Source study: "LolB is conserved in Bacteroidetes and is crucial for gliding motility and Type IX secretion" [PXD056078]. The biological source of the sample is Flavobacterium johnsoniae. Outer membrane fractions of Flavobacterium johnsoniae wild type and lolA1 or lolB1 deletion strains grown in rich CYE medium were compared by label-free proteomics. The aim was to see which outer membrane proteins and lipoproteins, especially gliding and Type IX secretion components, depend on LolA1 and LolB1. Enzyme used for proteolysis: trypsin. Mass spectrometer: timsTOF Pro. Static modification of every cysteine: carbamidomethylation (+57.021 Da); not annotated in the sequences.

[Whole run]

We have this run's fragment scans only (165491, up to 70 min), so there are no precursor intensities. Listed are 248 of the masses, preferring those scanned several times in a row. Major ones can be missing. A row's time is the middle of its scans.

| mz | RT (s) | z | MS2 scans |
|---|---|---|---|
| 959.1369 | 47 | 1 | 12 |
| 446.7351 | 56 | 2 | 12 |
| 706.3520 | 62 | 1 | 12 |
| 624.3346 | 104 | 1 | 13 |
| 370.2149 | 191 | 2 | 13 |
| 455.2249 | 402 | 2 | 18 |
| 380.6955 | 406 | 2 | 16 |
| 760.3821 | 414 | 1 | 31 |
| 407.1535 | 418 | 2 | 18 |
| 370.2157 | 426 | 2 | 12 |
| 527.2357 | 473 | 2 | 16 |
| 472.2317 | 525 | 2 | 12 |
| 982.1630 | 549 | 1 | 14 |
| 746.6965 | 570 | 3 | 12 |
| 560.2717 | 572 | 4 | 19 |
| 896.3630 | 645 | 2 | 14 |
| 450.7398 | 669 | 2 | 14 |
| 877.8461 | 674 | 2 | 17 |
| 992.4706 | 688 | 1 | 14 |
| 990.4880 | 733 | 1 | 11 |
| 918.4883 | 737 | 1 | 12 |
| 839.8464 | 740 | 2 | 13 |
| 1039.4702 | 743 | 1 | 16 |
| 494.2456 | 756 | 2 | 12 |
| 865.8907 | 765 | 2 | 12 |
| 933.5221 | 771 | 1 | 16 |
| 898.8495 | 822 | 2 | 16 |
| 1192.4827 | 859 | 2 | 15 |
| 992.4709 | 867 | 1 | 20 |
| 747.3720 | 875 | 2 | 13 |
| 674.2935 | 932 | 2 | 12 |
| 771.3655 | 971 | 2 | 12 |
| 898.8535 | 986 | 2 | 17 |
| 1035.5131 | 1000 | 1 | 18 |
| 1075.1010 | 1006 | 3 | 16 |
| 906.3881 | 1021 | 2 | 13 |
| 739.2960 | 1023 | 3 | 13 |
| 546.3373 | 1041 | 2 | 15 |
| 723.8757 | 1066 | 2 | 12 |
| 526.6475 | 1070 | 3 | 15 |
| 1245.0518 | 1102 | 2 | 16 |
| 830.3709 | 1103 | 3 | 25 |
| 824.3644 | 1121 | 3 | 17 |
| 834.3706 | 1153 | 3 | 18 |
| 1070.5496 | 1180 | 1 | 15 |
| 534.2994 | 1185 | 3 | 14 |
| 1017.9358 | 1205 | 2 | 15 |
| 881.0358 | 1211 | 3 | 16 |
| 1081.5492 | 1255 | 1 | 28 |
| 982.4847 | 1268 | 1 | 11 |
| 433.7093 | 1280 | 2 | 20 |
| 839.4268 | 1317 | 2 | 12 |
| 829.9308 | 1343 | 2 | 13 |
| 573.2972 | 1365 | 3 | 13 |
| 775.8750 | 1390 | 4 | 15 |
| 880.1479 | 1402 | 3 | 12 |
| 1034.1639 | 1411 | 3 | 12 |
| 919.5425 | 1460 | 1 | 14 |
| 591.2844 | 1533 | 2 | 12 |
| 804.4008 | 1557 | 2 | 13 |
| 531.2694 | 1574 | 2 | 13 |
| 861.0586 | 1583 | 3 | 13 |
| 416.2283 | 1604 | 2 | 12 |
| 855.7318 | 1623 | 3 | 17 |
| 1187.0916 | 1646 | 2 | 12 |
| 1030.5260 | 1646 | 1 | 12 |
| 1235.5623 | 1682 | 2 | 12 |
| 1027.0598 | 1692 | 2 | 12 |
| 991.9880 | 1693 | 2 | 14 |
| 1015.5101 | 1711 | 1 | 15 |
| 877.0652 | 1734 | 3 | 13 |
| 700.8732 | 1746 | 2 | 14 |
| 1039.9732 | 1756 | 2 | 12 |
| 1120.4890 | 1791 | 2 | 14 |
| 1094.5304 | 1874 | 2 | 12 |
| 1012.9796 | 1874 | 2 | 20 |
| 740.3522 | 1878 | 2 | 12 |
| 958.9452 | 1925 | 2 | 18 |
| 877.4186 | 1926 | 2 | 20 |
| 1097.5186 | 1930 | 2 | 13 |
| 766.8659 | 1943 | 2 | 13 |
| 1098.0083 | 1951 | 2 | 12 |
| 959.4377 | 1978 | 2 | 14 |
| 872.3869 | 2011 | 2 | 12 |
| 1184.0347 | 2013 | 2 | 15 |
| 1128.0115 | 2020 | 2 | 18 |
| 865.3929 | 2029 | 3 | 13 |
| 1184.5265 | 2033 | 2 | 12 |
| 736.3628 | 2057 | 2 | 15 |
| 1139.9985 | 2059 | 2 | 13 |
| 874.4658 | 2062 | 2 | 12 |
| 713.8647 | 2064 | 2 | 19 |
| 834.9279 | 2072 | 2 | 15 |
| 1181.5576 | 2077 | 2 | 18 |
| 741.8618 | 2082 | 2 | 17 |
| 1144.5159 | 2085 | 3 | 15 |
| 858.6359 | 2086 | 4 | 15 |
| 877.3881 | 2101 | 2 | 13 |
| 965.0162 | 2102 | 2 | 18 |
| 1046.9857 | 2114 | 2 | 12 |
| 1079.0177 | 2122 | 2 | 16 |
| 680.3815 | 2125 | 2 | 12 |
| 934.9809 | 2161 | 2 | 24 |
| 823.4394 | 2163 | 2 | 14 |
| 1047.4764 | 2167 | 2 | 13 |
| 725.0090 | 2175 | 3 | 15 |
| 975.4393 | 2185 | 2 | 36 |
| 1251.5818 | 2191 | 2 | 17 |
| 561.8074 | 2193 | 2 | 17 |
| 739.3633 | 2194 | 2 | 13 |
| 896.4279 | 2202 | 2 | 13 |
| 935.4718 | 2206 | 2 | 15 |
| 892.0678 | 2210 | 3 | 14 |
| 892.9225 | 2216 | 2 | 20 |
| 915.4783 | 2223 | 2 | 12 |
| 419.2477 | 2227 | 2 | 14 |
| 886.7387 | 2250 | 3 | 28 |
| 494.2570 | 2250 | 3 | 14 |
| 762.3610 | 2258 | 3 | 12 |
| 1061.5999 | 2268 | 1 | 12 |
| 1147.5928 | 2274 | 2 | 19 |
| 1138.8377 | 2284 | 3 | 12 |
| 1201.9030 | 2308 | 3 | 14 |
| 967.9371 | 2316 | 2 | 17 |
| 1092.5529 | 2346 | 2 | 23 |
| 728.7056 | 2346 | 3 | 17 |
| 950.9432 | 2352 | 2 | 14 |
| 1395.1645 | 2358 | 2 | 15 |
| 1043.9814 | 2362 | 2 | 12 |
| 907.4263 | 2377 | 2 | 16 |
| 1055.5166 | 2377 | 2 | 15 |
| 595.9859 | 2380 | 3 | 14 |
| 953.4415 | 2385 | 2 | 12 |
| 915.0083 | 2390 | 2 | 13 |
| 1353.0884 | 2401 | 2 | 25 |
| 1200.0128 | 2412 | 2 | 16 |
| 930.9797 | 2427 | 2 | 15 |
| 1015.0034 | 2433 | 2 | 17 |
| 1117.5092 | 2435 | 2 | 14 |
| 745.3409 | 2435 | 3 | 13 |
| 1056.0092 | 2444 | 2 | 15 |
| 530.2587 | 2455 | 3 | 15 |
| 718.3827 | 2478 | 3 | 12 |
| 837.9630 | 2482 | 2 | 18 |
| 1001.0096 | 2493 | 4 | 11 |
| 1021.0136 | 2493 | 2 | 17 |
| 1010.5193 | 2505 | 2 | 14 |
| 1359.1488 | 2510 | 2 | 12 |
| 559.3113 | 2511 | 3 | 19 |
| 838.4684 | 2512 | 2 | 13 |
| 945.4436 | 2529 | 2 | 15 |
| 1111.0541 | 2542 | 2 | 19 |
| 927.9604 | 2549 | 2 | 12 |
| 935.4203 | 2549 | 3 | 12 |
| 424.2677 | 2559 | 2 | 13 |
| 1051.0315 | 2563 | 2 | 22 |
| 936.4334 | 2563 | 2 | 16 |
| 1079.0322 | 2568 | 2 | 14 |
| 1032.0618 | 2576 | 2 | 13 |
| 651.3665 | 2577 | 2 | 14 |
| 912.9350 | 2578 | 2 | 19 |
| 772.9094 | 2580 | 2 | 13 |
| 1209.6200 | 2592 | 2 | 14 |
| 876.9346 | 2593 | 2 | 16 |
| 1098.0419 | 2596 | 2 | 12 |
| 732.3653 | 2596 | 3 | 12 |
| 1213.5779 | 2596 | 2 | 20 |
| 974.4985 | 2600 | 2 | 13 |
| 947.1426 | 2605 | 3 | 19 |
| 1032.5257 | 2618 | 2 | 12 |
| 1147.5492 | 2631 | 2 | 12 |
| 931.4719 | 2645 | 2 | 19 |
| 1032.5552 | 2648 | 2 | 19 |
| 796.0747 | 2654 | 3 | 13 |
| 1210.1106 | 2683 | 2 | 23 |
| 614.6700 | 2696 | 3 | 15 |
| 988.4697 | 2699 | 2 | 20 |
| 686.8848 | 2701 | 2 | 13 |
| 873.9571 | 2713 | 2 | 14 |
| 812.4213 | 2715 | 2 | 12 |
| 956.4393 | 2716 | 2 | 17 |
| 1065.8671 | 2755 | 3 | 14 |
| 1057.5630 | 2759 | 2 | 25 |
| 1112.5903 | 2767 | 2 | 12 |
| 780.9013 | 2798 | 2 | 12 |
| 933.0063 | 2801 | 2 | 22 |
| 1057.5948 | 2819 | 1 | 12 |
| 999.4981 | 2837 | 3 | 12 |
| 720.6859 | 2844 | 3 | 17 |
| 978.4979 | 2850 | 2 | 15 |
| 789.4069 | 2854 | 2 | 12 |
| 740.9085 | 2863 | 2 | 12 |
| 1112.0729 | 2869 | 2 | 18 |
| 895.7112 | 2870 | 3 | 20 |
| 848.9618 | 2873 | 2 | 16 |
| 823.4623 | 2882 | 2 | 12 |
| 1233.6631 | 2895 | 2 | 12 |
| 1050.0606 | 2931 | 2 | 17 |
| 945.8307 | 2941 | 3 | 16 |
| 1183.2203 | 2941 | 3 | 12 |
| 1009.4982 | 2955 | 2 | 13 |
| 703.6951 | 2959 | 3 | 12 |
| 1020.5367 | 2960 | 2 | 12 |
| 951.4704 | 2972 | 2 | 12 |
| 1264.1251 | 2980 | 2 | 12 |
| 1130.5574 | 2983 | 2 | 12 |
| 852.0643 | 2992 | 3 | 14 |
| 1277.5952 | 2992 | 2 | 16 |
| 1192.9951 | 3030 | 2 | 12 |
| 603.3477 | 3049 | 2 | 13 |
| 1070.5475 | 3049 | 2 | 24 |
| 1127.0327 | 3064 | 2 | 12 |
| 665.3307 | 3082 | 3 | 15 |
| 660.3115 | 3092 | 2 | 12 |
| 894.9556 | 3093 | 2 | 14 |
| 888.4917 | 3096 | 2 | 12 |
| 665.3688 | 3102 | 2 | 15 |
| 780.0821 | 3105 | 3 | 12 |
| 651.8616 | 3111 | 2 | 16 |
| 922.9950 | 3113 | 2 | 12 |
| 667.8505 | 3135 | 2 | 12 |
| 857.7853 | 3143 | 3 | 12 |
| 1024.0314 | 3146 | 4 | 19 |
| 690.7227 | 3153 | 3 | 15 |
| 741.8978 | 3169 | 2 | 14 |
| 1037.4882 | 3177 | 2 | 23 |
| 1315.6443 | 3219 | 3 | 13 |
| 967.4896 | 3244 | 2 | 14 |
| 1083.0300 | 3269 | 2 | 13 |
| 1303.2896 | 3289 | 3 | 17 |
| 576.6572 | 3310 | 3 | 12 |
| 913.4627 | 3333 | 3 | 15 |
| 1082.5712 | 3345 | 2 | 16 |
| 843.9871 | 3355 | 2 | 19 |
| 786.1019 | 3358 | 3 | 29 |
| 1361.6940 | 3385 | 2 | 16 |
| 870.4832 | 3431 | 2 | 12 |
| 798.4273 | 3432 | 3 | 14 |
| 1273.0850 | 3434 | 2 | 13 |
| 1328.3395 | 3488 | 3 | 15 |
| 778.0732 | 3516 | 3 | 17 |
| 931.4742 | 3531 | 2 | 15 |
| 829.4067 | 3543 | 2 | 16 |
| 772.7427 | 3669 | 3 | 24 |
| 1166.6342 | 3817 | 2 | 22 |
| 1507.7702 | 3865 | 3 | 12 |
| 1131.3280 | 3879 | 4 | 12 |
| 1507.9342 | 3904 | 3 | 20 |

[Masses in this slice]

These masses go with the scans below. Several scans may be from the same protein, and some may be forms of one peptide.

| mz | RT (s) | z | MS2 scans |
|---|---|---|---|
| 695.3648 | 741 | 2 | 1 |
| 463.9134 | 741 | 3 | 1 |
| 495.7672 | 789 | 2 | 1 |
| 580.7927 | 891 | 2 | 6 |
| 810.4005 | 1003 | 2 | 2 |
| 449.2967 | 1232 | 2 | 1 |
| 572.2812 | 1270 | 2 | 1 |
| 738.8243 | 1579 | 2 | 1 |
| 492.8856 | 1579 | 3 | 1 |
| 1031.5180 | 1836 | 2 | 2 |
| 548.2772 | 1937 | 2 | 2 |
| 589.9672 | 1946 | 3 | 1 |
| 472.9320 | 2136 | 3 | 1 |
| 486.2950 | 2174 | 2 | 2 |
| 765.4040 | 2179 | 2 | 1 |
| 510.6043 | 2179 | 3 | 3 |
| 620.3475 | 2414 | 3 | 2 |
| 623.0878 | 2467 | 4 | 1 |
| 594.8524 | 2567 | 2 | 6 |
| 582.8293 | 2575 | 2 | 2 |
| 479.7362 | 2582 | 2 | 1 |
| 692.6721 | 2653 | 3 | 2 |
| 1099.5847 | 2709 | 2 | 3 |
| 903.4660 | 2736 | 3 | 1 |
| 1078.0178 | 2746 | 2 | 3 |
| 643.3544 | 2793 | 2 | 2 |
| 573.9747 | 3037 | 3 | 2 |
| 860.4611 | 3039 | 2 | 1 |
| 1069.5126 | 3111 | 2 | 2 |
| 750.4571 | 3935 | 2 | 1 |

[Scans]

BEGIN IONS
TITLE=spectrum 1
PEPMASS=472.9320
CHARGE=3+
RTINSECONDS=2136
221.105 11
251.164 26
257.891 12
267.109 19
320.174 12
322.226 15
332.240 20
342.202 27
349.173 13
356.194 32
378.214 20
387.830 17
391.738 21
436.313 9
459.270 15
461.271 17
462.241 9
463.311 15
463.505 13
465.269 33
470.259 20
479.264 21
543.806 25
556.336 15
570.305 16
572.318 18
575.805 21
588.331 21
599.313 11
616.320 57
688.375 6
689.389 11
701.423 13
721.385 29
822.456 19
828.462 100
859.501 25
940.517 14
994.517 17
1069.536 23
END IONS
Proposed peptides:
1) EHVLHLVEELAK, probability 55%
Protein: Hypothetical lipoprotein (Fjoh_2036, A5FIA1), if the peptide is right
Ion assignments:
mz,ion
267.109,b2
342.202,internal LVE
356.194,b6-H2O++
470.259,b8-H2O++
479.264,b4
616.320,b5
688.375,y6
828.462,b7

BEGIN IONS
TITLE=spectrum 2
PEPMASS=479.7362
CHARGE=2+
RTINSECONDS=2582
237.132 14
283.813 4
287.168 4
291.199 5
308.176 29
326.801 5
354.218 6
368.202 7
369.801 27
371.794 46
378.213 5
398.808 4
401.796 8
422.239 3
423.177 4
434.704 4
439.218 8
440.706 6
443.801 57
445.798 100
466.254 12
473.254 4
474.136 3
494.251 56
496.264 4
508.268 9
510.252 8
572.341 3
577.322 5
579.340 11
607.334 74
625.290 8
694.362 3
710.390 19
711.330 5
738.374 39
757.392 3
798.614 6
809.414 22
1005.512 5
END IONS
Proposed peptides:
1) VHAWIMAM, probability 98%
Protein: Hypothetical lipoprotein (Fjoh_2036, A5FIA1)
Ion assignments:
mz,ion
237.132,b2
308.176,b3
466.254,a4
494.251,b4
508.268,internal HAWI
579.340,a5
607.334,b5
738.374,b6
809.414,b7

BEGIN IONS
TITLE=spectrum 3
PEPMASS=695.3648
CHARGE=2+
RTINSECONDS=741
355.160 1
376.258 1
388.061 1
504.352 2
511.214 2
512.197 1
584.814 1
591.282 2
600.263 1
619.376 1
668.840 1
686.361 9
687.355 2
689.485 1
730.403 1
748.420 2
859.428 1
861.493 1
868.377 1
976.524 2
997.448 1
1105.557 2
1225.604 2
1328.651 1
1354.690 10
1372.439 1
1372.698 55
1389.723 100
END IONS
Proposed peptides:
1) QGVEDLEDKKTK, probability 90%
Protein: Hypothetical lipoprotein (Fjoh_2036, A5FIA1)
Ion assignments:
mz,ion
376.258,y3
504.352,y4
511.214,b5-H2O
512.197,b5-NH3
619.376,y5
686.361,precursor-H2O++
730.403,y6-H2O
748.420,y6
861.493,y7
868.377,b8-H2O
976.524,y8
997.448,b9-NH3
1105.557,y9
1225.604,b11-H2O
1389.723,precursor

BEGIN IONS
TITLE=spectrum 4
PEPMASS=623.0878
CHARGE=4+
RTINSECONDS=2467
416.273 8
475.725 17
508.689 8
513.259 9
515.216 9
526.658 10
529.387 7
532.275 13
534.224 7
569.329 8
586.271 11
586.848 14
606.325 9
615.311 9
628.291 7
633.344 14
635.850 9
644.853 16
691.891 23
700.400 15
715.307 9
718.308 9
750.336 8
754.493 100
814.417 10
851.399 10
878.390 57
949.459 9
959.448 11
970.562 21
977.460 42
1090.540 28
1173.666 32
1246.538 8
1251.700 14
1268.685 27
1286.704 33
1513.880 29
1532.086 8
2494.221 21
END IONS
Proposed peptides:
1) YKDGGIDEVLINTTTDPQLLKR, probability 90%
Protein: Hypothetical lipoprotein (Fjoh_2036, A5FIA1)
Ion assignments:
mz,ion
529.387,y4
691.891,y12-NH3++
700.400,y12++
754.493,y6
878.390,b8
949.459,a9
959.448,b9-H2O
970.562,y8
977.460,b9
1090.540,b10
1268.685,y11-H2O
1286.704,y11

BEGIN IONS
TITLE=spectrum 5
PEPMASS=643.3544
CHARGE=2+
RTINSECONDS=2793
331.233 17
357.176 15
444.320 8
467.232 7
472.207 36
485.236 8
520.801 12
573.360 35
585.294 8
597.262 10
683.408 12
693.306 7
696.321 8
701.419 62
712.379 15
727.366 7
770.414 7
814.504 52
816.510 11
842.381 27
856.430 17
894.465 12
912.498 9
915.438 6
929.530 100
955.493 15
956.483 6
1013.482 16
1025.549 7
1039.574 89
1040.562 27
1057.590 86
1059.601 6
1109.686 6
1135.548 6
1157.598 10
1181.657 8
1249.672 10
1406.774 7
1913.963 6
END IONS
Proposed peptides:
1) DLQDLQELIAK, probability 99%
Protein: Pyruvate kinase (SAMN05444388_101800, A0A1M5HC92)
Ion assignments:
mz,ion
331.233,y3
357.176,b3
444.320,y4
472.207,b4
485.236,internal QDLQ
573.360,y5
585.294,b5
683.408,y6-H2O
696.321,b6-NH3
701.419,y6
814.504,y7
842.381,b7
912.498,y8-NH3
929.530,y8
1039.574,y9-H2O
1040.562,y9-NH3
1057.590,y9

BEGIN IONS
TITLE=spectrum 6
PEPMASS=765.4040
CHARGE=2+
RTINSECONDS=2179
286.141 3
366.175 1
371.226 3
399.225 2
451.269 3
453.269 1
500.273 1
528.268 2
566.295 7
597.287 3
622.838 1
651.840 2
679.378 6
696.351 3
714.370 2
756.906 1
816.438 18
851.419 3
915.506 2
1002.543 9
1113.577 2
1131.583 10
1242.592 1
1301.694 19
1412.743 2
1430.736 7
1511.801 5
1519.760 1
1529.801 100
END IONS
Proposed peptides:
1) VEGIESVHLDYIR, probability 99%
Protein: Hypothetical lipoprotein (Fjoh_2036, A5FIA1)
Ion assignments:
mz,ion
286.141,b3
399.225,b4
451.269,y3
500.273,a5
528.268,b5
566.295,y4
597.287,b6-H2O
622.838,y10++
679.378,y5
696.351,b7-H2O
714.370,b7
816.438,y6
915.506,y7
1002.543,y8
1113.577,y9-H2O
1131.583,y9
1242.592,b11
1301.694,y11
1430.736,y12
1529.801,precursor

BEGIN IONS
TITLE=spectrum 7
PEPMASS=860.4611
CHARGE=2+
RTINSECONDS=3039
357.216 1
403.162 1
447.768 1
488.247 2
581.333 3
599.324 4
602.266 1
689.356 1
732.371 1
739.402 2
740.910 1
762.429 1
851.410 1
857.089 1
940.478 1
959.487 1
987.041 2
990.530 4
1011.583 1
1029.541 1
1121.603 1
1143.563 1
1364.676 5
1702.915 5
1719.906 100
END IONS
Proposed peptides:
1) EIIKDMIDAGVNVFR, probability 90%
Protein: Pyruvate kinase (SAMN05444388_101800, A0A1M5HC92)
Ion assignments:
mz,ion
581.333,b5-H2O
739.402,y13++
762.429,y7
940.478,b8-H2O
990.530,y9
1029.541,b9
1364.676,y12
1719.906,precursor

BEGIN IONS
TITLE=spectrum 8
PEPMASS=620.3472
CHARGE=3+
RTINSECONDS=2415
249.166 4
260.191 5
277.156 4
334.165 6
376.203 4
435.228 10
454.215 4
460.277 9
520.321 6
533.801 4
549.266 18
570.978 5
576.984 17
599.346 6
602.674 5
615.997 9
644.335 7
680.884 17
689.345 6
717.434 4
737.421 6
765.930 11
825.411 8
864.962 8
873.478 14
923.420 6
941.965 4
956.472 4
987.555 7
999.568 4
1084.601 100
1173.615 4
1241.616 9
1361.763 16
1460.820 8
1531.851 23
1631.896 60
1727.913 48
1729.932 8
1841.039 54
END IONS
Proposed peptides:
1) INTGIYIPGLKNDAELK, probability 99%
Protein: Hypothetical lipoprotein (Fjoh_2036, A5FIA1)
Ion assignments:
mz,ion
277.156,internal IY
460.277,y4
533.801,y10-H2O++
599.346,y11++
644.335,b6-H2O
680.884,y12++
689.345,y6
737.421,y13++
765.930,y14++
864.962,y16-NH3++
873.478,y16++
987.555,y9
1084.601,y10
1631.896,y15

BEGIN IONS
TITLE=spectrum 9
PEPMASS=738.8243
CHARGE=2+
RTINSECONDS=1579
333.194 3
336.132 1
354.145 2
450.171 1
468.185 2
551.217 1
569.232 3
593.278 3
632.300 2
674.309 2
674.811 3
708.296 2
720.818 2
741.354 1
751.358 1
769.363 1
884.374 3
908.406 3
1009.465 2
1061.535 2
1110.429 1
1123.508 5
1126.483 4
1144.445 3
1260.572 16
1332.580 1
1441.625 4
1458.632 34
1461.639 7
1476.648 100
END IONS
Proposed peptides:
1) ESHNTSIDMEWK, probability 99%
Protein: Hypothetical lipoprotein (Fjoh_2036, A5FIA1)
Ion assignments:
mz,ion
333.194,y2
336.132,b3-H2O
354.145,b3
450.171,b4-H2O
468.185,b4
551.217,b5-H2O
569.232,b5
593.278,y4
674.309,y11++
708.296,y5
884.374,b8
908.406,y7
1009.465,y8
1123.508,y9
1144.445,b10
1260.572,y10
1476.648,precursor

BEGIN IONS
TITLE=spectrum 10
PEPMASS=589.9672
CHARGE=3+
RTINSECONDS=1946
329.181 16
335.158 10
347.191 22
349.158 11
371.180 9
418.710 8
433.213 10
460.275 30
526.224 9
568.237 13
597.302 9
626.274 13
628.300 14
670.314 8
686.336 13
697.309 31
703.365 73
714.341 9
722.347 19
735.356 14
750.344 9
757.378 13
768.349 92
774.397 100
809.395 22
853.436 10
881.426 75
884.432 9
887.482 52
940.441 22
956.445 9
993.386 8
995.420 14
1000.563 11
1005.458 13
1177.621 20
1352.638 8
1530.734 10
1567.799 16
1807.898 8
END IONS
Proposed peptides:
1) TVCHQAALLANEIEAK, probability 90%
Protein: Pyruvate kinase (SAMN05444388_101800, A0A1M5HC92)
Ion assignments:
mz,ion
329.181,y3-H2O
347.191,y3
349.158,b6++
460.275,y4
626.274,b5
686.336,y6-NH3
697.309,b6
703.365,y6
750.344,b7-H2O
757.378,y7-NH3
768.349,b7
774.397,y7
853.436,a8
881.426,b8
887.482,y8
1000.563,y9
1567.799,y14

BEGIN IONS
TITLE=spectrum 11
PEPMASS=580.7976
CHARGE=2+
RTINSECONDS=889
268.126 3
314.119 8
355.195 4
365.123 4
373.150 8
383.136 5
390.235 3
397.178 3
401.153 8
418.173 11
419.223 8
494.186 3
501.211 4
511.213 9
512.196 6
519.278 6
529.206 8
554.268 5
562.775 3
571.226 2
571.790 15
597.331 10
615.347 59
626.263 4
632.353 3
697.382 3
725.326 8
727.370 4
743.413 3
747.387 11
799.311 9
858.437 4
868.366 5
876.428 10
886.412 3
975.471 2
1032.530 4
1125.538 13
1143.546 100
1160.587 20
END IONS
Against scan 3, the neutral mass is about 229.13 Da lighter. Moved by the same mass: that scan's y5 to 390.235 (y3 here), y6 to 519.278 (y4 here), y7 to 632.353 (y5 here), y8 to 747.387 (y6 here), y9 to 876.428 (y7 here).
Proposed peptides:
1) QGVEDLEDKK, probability 99%
Protein: Hypothetical lipoprotein (Fjoh_2036, A5FIA1)
Ion assignments:
mz,ion
268.126,b3-NH3
390.235,y3
397.178,b4-NH3
511.213,b5-H2O
512.196,b5-NH3
519.278,y4
571.790,precursor-H2O++
632.353,y5
747.387,y6
868.366,b8-H2O
876.428,y7
1032.530,y9

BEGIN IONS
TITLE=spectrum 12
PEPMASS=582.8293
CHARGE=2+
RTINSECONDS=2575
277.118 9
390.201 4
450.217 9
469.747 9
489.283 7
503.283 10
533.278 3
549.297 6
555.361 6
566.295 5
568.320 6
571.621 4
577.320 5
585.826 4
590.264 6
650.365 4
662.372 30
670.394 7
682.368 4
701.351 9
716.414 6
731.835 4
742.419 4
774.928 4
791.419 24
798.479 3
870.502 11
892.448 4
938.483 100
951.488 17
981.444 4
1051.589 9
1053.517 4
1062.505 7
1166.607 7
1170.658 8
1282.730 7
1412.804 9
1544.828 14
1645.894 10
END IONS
Proposed peptides:
1) LIFEIVSTDK, probability 99%
Protein: Pyruvate kinase (SAMN05444388_101800, A0A1M5HC92)
Ion assignments:
mz,ion
277.118,internal FE
390.201,internal IFE
450.217,y4
469.747,y8++
503.283,b4
549.297,y5
662.372,y6
791.419,y7
938.483,y8

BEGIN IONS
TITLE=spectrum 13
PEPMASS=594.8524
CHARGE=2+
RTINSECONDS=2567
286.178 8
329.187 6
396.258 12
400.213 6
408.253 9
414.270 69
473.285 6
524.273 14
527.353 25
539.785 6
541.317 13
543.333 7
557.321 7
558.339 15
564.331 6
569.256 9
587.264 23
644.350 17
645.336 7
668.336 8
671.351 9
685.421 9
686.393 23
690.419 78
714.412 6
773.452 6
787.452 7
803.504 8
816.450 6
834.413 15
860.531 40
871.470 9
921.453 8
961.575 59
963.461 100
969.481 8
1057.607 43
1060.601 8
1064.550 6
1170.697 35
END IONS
Proposed peptides:
1) INTGIYIPGLK, probability 99%
Protein: Hypothetical lipoprotein (Fjoh_2036, A5FIA1)
Ion assignments:
mz,ion
329.187,b3
396.258,y4-H2O
414.270,y4
527.353,y5
644.350,b6-H2O
645.336,b6-NH3
690.419,y6
803.504,y7
860.531,y8
961.575,y9
1057.607,y10-H2O

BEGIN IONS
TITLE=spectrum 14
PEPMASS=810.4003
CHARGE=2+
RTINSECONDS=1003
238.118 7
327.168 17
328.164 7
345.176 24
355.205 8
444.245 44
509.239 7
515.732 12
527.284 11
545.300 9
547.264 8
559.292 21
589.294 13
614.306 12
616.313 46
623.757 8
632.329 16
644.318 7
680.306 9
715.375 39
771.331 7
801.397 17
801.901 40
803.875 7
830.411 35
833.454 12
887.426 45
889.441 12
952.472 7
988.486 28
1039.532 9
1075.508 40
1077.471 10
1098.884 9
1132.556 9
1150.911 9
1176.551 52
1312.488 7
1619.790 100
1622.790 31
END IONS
Proposed peptides:
1) TATAVTSTGDVGAAQNR, probability 99%
Protein: Lipopolysaccharide-assembly (SAMN05444388_10149, A0A1M6RY98)
Ion assignments:
mz,ion
327.168,b4-H2O
345.176,b4
444.245,b5
527.284,b6-H2O
545.300,b6
559.292,y5
614.306,b7-H2O
616.313,y6
632.329,b7
715.375,y7
801.397,precursor-H2O++
801.901,precursor-NH3++
830.411,y8
887.426,y9
988.486,y10
1075.508,y11
1132.556,b13
1176.551,y12
1619.790,precursor

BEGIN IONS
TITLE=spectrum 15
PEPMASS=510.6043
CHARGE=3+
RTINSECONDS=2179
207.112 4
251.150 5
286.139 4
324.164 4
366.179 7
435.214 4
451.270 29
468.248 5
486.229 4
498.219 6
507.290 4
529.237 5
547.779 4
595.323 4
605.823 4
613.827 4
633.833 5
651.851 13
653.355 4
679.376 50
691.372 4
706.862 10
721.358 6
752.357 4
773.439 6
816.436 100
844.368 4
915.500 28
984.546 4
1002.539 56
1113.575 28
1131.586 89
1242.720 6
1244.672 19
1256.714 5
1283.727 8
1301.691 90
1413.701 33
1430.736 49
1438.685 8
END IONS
Same neutral mass as scan 6, at another charge and at about the same time. Shared peaks include that scan's y3, y5, y6, y7, y8, y9, y11 and y12.
Proposed peptides:
1) VEGIESVHLDYIR, probability 99%
Protein: Hypothetical lipoprotein (Fjoh_2036, A5FIA1)
Ion assignments:
mz,ion
251.150,internal HL
286.139,b3
366.179,internal HLD
451.270,y3
613.827,y10-H2O++
679.376,y5
706.862,y12-H2O++
816.436,y6
915.500,y7
1002.539,y8
1113.575,y9-H2O
1131.586,y9
1244.672,y10
1301.691,y11
1413.701,y12-NH3
1430.736,y12

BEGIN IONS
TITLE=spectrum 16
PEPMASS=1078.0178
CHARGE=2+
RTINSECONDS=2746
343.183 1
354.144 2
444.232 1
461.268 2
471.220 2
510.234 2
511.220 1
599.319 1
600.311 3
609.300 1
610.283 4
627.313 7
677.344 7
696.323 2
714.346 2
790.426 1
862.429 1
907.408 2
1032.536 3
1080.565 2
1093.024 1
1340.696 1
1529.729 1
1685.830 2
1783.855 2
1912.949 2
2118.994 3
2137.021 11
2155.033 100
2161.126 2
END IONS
Proposed peptides:
1) ENGAVGVSFFDGNALSESNLK, probability 90%
Protein: Hypothetical lipoprotein (Fjoh_2036, A5FIA1)
Ion assignments:
mz,ion
354.144,b4-H2O
461.268,y4
471.220,b5
510.234,b6-H2O
511.220,b6-NH3
609.300,b7-H2O
610.283,b7-NH3
627.313,b7
677.344,y6
696.323,b8-H2O
714.346,b8
790.426,y7
1032.536,y10
1783.855,y17
2155.033,precursor

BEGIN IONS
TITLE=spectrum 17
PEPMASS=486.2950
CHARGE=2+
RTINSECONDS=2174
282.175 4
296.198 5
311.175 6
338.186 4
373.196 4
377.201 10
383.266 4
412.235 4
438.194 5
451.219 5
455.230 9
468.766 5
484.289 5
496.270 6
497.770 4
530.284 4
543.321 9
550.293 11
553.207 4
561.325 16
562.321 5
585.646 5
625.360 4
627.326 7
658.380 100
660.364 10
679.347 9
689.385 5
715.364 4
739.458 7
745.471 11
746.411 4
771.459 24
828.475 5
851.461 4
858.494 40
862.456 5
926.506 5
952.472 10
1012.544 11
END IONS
Proposed peptides:
1) ISLPALTEK, probability 99%
Protein: Pyruvate kinase (SAMN05444388_101800, A0A1M5HC92)
Ion assignments:
mz,ion
296.198,b3-H2O
377.201,y3
543.321,y5-H2O
561.325,y5
658.380,y6
771.459,y7
858.494,y8

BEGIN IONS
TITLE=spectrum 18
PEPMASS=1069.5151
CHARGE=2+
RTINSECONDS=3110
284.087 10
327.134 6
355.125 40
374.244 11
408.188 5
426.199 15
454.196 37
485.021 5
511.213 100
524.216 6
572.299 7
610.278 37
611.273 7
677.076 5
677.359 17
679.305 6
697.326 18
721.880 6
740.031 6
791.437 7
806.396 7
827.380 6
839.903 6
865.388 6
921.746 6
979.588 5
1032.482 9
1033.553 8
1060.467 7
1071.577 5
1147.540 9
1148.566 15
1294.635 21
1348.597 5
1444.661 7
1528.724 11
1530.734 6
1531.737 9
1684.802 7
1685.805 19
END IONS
Proposed peptides:
1) EN[-17.0265]GAVGVSFFDGNALSESNLK, probability 70%
Protein: Hypothetical lipoprotein (Fjoh_2036, A5FIA1), if the peptide is right
Ion assignments:
mz,ion
284.087,b3
355.125,b4
374.244,y3
426.199,a5
454.196,b5
511.213,b6
572.299,y5-H2O
610.278,b7
677.359,y6
679.305,b8-H2O
697.326,b8
1147.540,y11
1294.635,y12
1348.597,b14
1444.661,b15-NH3
1528.724,y14
1684.802,y16

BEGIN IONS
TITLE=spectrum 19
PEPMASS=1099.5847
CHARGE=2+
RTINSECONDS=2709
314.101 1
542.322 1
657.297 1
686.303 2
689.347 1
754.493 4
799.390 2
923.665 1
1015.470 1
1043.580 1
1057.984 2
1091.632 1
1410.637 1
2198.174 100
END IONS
Compared with scan 4, the neutral mass is about 291.17 Da lighter. The peaks in common include that scan's y6. Shifted by that mass: that scan's b9 to 686.303 (b7 here), b10 to 799.390 (b8 here).
Proposed peptides:
1) DGGIDEVLINTTTDPQLLKR, probability 60%
Protein: Hypothetical lipoprotein (Fjoh_2036, A5FIA1), if the peptide is right
Ion assignments:
mz,ion
686.303,b7
754.493,y6
799.390,b8
2198.174,precursor

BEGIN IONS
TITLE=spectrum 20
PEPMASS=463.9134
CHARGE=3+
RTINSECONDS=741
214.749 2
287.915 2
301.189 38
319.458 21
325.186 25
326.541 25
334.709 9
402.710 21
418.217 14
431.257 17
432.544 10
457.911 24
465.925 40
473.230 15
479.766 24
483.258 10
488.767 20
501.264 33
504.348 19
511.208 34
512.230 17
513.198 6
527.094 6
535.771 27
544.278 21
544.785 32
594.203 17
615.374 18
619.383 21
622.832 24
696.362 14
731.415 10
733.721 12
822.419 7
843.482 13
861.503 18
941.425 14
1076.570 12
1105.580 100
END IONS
Same neutral mass as scan 3, at another charge and at about the same time. The peaks in common include scan 3's y4, y5, y7 and y9.
Proposed peptides:
1) QGVEDLEDKKTK, probability 90%
Protein: Hypothetical lipoprotein (Fjoh_2036, A5FIA1)
Ion assignments:
mz,ion
301.189,y5-H2O++
431.257,y7++
457.911,precursor-H2O+++
479.766,y8-H2O++
488.767,y8++
501.264,internal EDKK
504.348,y4
511.208,b5-H2O
544.278,y9-H2O++
544.785,y9-NH3++
619.383,y5
622.832,y11-NH3++
843.482,y7-H2O
861.503,y7
1105.580,y9

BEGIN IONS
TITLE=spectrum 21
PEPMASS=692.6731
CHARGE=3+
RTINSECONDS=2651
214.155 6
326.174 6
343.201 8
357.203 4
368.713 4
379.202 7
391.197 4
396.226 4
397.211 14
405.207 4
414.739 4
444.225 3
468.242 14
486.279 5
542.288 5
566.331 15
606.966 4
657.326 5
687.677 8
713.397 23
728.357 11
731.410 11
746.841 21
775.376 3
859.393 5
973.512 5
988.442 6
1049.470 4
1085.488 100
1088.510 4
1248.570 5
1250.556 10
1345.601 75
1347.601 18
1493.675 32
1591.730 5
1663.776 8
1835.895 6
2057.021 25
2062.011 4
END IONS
Proposed peptides:
1) QLTAAVFPYPEMADHMVR, probability 99%
Protein: Hypothetical lipoprotein (Fjoh_2036, A5FIA1)
Ion assignments:
mz,ion
214.155,a2
326.174,b3-NH3
343.201,b3
396.226,b4-H2O
397.211,b4-NH3
468.242,b5-NH3
542.288,y4
566.331,b6-H2O
657.326,y5
713.397,b7-H2O
728.357,y6
731.410,b7
746.841,y12++
859.393,y7
973.512,b9-H2O
988.442,y8
1085.488,y9
1248.570,y10
1345.601,y11
1591.730,y13

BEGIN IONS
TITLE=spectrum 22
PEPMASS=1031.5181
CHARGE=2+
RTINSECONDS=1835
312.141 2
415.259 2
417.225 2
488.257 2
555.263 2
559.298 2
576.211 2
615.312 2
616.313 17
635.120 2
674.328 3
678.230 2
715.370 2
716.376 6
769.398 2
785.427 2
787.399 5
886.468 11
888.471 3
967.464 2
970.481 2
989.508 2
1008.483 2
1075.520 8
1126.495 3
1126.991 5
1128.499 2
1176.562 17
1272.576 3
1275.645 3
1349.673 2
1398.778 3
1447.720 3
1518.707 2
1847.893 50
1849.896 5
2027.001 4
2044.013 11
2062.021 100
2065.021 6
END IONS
Relative to scan 14, the neutral mass is about 442.24 Da heavier. Shared peaks include that scan's y5, y6, y11 and y12. Moved by the same mass: that scan's b4 to 787.399 (b8 here), b5 to 886.468 (b9 here).
Proposed peptides:
1) ITPMTATAVTSTGDVGAAQNR, probability 99%
Protein: Lipopolysaccharide-assembly (SAMN05444388_10149, A0A1M6RY98)
Ion assignments:
mz,ion
417.225,y3
488.257,y4
559.298,y5
615.312,b6
616.313,y6
716.376,b7
769.398,b8-H2O
787.399,b8
886.468,b9
970.481,y10-H2O
1075.520,y11
1176.562,y12
1275.645,y13
1447.720,y15
1847.893,y19
2062.021,precursor

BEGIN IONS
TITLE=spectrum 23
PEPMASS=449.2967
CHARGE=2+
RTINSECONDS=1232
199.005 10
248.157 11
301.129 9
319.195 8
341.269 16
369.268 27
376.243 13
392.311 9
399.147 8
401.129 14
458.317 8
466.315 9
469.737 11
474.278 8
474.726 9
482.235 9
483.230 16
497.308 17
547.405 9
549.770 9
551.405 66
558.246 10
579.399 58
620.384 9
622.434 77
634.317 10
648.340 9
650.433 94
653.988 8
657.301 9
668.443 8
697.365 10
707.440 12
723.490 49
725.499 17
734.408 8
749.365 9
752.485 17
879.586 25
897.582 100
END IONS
Proposed peptides:
1) RLVPLATK, probability 95%
Protein: Hypothetical lipoprotein (Fjoh_2036, A5FIA1)
Ion assignments:
mz,ion
248.157,y2
319.195,y3
341.269,a3
369.268,b3
376.243,b7++
466.315,b4
551.405,a5
579.399,b5
622.434,a6
650.433,b6
723.490,y7-H2O
897.582,precursor

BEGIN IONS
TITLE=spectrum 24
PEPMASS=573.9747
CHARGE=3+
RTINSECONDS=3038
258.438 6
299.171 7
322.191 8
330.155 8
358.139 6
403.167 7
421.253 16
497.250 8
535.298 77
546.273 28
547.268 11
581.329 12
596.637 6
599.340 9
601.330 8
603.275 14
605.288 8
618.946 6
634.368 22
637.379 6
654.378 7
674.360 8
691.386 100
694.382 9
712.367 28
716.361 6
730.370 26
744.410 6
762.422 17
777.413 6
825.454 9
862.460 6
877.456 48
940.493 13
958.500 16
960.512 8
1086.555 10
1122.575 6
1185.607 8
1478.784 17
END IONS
Proposed peptides:
1) EIIKDMIDAGVNVFR, probability 99%
Protein: Pyruvate kinase (SAMN05444388_101800, A0A1M5HC92)
Ion assignments:
mz,ion
322.191,y2
421.253,y3
535.298,y4
581.329,b5-H2O
599.340,b5
634.368,y5
674.360,y6-NH3
691.386,y6
712.367,b6-H2O
730.370,b6
762.422,y7
825.454,b7-H2O
877.456,y8
940.493,b8-H2O
958.500,b8
1086.555,b10
1185.607,b11

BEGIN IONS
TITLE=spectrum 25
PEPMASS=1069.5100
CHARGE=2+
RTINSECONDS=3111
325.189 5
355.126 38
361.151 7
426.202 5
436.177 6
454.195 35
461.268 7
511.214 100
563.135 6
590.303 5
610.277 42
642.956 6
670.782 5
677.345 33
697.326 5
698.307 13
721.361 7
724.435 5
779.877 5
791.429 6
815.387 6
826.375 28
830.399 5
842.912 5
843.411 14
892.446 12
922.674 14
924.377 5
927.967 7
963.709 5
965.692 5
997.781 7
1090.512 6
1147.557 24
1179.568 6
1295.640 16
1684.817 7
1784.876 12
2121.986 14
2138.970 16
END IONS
Compared with scan 16, this peptide measures about 17.02 Da lighter. The peaks in common include that scan's y4 and y6. Moved by the same mass: that scan's b5 to 454.195, b8 to 697.326.
Proposed peptides:
1) EN[-17.0265]GAVGVSFFDGNALSESNLK, probability 70%
Protein: Hypothetical lipoprotein (Fjoh_2036, A5FIA1), if the peptide is right
Ion assignments:
mz,ion
355.126,b4
436.177,b5-H2O
454.195,b5
461.268,y4
511.214,b6
590.303,y5
610.277,b7
677.345,y6
697.326,b8
721.361,y13++
826.375,b9-H2O
842.912,y16++
892.446,y17++
927.967,y18++
1147.557,y11
1684.817,y16

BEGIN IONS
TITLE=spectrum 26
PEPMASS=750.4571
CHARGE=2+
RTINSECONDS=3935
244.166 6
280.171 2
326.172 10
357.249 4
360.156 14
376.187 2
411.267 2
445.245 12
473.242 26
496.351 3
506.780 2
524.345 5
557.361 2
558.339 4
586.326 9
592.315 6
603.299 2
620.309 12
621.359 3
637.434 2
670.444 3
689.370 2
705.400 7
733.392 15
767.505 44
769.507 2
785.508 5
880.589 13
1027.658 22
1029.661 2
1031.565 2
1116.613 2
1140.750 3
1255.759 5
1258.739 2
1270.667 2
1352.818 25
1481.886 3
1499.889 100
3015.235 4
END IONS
Proposed peptides:
1) FPDIFLPISLLPK, probability 90%
Protein: Hypothetical lipoprotein (Fjoh_2036, A5FIA1)
Ion assignments:
mz,ion
244.166,y2
326.172,internal PDI
357.249,y3
360.156,b3
376.187,internal DIF
445.245,a4
473.242,b4
524.345,internal PISLL
557.361,y5
586.326,internal PDIFL
592.315,a5
620.309,b5
670.444,y6
705.400,a6
733.392,b6
767.505,y7
880.589,y8
1027.658,y9
1140.750,y10
1255.759,y11
1352.818,y12
1499.889,precursor

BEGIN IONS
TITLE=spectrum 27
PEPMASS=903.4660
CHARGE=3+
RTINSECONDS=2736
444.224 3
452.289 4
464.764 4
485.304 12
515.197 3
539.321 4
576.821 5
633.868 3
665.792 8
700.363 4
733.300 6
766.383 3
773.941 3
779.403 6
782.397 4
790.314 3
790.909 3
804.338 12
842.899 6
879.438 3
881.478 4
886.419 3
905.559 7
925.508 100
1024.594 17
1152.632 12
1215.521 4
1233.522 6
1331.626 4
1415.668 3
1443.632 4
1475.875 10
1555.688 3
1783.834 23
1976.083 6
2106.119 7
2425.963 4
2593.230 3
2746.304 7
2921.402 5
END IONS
Proposed peptides:
1) MAQICEAVENSPLIQVPQNTPQIK, probability 90%
Protein: Pyruvate kinase (SAMN05444388_101800, A0A1M5HC92)
Ion assignments:
mz,ion
444.224,b4
452.289,internal PLIQ
485.304,y4
576.821,y10++
733.300,b6
804.338,b7
925.508,y8
1024.594,y9
1152.632,y10
1215.521,b11-H2O
1233.522,b11
1475.875,y13
1976.083,y18

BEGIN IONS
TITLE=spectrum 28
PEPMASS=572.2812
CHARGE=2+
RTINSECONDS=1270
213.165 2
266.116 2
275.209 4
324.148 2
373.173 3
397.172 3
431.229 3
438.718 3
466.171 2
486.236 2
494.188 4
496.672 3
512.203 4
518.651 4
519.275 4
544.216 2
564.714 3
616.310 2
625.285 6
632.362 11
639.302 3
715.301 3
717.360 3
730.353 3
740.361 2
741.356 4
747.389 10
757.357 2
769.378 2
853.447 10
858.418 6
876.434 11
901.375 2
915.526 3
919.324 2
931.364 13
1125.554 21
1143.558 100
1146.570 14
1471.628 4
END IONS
Against scan 11, the neutral mass is about 17.03 Da lighter. Shared peaks include that scan's y4, y5, y6 and y7.
Proposed peptides:
1) [-17.0265]-QGVEDLEDKK, probability 99%
Protein: Hypothetical lipoprotein (Fjoh_2036, A5FIA1)
Ion assignments:
mz,ion
275.209,y2
373.173,internal EDK
397.172,b4
438.718,y7++
494.188,b5-H2O
512.203,b5
519.275,y4
625.285,b6
632.362,y5
730.353,y6-NH3
747.389,y6
858.418,y7-H2O
876.434,y7
1143.558,precursor

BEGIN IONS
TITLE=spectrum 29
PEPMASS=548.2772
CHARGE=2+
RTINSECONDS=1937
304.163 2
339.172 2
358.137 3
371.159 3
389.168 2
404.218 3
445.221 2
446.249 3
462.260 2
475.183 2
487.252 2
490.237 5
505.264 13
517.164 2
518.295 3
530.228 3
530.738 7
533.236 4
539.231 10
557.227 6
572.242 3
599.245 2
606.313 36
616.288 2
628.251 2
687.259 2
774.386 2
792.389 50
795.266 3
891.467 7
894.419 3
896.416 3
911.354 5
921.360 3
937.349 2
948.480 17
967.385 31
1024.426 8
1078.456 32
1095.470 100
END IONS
Proposed peptides:
1) FGVWTTADAK, probability 99%
Protein: Hypothetical lipoprotein (Fjoh_2036, A5FIA1)
Ion assignments:
mz,ion
304.163,b3
389.168,internal TTAD
404.218,y4
487.252,y5-H2O
490.237,b4
505.264,y5
606.313,y6
774.386,y7-H2O
792.389,y7
891.467,y8
948.480,y9

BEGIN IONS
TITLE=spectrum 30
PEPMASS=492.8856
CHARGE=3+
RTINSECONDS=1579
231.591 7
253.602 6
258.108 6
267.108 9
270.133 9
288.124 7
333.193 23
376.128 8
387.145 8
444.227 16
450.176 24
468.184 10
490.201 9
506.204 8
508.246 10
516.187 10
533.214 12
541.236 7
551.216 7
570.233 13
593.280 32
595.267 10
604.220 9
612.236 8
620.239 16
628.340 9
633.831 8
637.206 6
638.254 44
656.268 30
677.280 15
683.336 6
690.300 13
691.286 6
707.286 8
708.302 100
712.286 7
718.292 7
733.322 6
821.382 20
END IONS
Same neutral mass as scan 9, in a different charge state and at about the same time. The peaks in common include that scan's b4, y2, y4 and y5.
Proposed peptides:
1) ESHNTSIDMEWK, probability 90%
Protein: Hypothetical lipoprotein (Fjoh_2036, A5FIA1)
Ion assignments:
mz,ion
333.193,y2
444.227,y3-H2O
450.176,b4-H2O
468.184,b4
551.216,b5-H2O
593.280,y4
638.254,b6-H2O
656.268,b6
690.300,y5-H2O
691.286,y5-NH3
708.302,y5
821.382,y6

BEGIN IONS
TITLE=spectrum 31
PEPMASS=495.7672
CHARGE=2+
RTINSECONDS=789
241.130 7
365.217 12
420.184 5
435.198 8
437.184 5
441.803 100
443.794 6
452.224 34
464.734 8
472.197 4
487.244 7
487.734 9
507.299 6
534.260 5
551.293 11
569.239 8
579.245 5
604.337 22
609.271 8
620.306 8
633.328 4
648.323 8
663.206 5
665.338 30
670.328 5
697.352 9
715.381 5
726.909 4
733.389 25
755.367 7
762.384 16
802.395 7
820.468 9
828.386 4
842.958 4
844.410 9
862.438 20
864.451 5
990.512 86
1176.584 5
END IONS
Proposed peptides:
1) KEEPAAAFK, probability 98%
Protein: Hypothetical lipoprotein (Fjoh_2036, A5FIA1)
Ion assignments:
mz,ion
365.217,y3
487.244,precursor-NH3++
507.299,y5
604.337,y6
697.352,b7
715.381,y7-H2O
733.389,y7
844.410,b8
862.438,y8

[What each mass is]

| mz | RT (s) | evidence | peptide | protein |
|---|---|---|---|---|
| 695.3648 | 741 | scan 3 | QGVEDLEDKKTK | Hypothetical lipoprotein (A5FIA1) |
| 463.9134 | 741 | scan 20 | QGVEDLEDKKTK | Hypothetical lipoprotein (A5FIA1) |
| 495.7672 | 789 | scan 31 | KEEPAAAFK | Hypothetical lipoprotein (A5FIA1) |
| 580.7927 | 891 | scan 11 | QGVEDLEDKK | Hypothetical lipoprotein (A5FIA1) |
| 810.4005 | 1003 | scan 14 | TATAVTSTGDVGAAQNR | Lipopolysaccharide-assembly (A0A1M6RY98) |
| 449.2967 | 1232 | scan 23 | RLVPLATK | Hypothetical lipoprotein (A5FIA1) |
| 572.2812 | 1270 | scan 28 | [-17.0265]-QGVEDLEDKK | Hypothetical lipoprotein (A5FIA1) |
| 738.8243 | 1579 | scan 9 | ESHNTSIDMEWK | Hypothetical lipoprotein (A5FIA1) |
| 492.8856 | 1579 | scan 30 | ESHNTSIDMEWK | Hypothetical lipoprotein (A5FIA1) |
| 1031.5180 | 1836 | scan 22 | ITPMTATAVTSTGDVGAAQNR | Lipopolysaccharide-assembly (A0A1M6RY98) |
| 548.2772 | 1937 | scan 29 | FGVWTTADAK | Hypothetical lipoprotein (A5FIA1) |
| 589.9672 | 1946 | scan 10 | TVCHQAALLANEIEAK | Pyruvate kinase (A0A1M5HC92) |
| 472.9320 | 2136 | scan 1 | EHVLHLVEELAK (uncertain) | Hypothetical lipoprotein (A5FIA1), if the peptide is right |
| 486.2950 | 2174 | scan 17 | ISLPALTEK | Pyruvate kinase (A0A1M5HC92) |
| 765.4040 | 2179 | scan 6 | VEGIESVHLDYIR | Hypothetical lipoprotein (A5FIA1) |
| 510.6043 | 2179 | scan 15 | VEGIESVHLDYIR | Hypothetical lipoprotein (A5FIA1) |
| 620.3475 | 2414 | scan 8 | INTGIYIPGLKNDAELK | Hypothetical lipoprotein (A5FIA1) |
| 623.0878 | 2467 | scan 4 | YKDGGIDEVLINTTTDPQLLKR | Hypothetical lipoprotein (A5FIA1) |
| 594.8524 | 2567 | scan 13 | INTGIYIPGLK | Hypothetical lipoprotein (A5FIA1) |
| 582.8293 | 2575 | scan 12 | LIFEIVSTDK | Pyruvate kinase (A0A1M5HC92) |
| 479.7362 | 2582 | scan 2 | VHAWIMAM | Hypothetical lipoprotein (A5FIA1) |
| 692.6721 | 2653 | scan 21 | QLTAAVFPYPEMADHMVR | Hypothetical lipoprotein (A5FIA1) |
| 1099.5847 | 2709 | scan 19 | DGGIDEVLINTTTDPQLLKR (uncertain) | Hypothetical lipoprotein (A5FIA1), if the peptide is right |
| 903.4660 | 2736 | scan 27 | MAQICEAVENSPLIQVPQNTPQIK | Pyruvate kinase (A0A1M5HC92) |
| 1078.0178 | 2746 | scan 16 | ENGAVGVSFFDGNALSESNLK | Hypothetical lipoprotein (A5FIA1) |
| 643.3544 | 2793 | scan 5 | DLQDLQELIAK | Pyruvate kinase (A0A1M5HC92) |
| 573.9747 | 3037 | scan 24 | EIIKDMIDAGVNVFR | Pyruvate kinase (A0A1M5HC92) |
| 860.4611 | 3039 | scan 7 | EIIKDMIDAGVNVFR | Pyruvate kinase (A0A1M5HC92) |
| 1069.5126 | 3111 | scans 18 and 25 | EN[-17.0265]GAVGVSFFDGNALSESNLK (uncertain) | Hypothetical lipoprotein (A5FIA1), if the peptide is right |
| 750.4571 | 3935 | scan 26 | FPDIFLPISLLPK | Hypothetical lipoprotein (A5FIA1) |

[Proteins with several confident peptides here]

- Scans 2, 3, 4, 6, 8, 9, 11, 13, 15, 16, 20, 21, 23, 26, 28, 29, 30 and 31: 14 peptides of Hypothetical lipoprotein (Fjoh_2036, A5FIA1). These scans cover residues 21-39, 52-80, 85-92, 150-175, 209-220, 244-261, 294-322 and 330-350 of its 360 residues. Scans 1, 18, 19 and 25 may belong here too.
- Scans 5, 7, 10, 12, 17, 24 and 27: 6 peptides of Pyruvate kinase (SAMN05444388_101800, A0A1M5HC92). These scans cover residues 21-35, 131-140, 167-175, 201-211, 330-353 and 361-376 of its 477 residues.
- Scans 14 and 22: 2 peptides of Lipopolysaccharide-assembly (SAMN05444388_10149, A0A1M6RY98). These scans cover residues 89-109 of its 172 residues.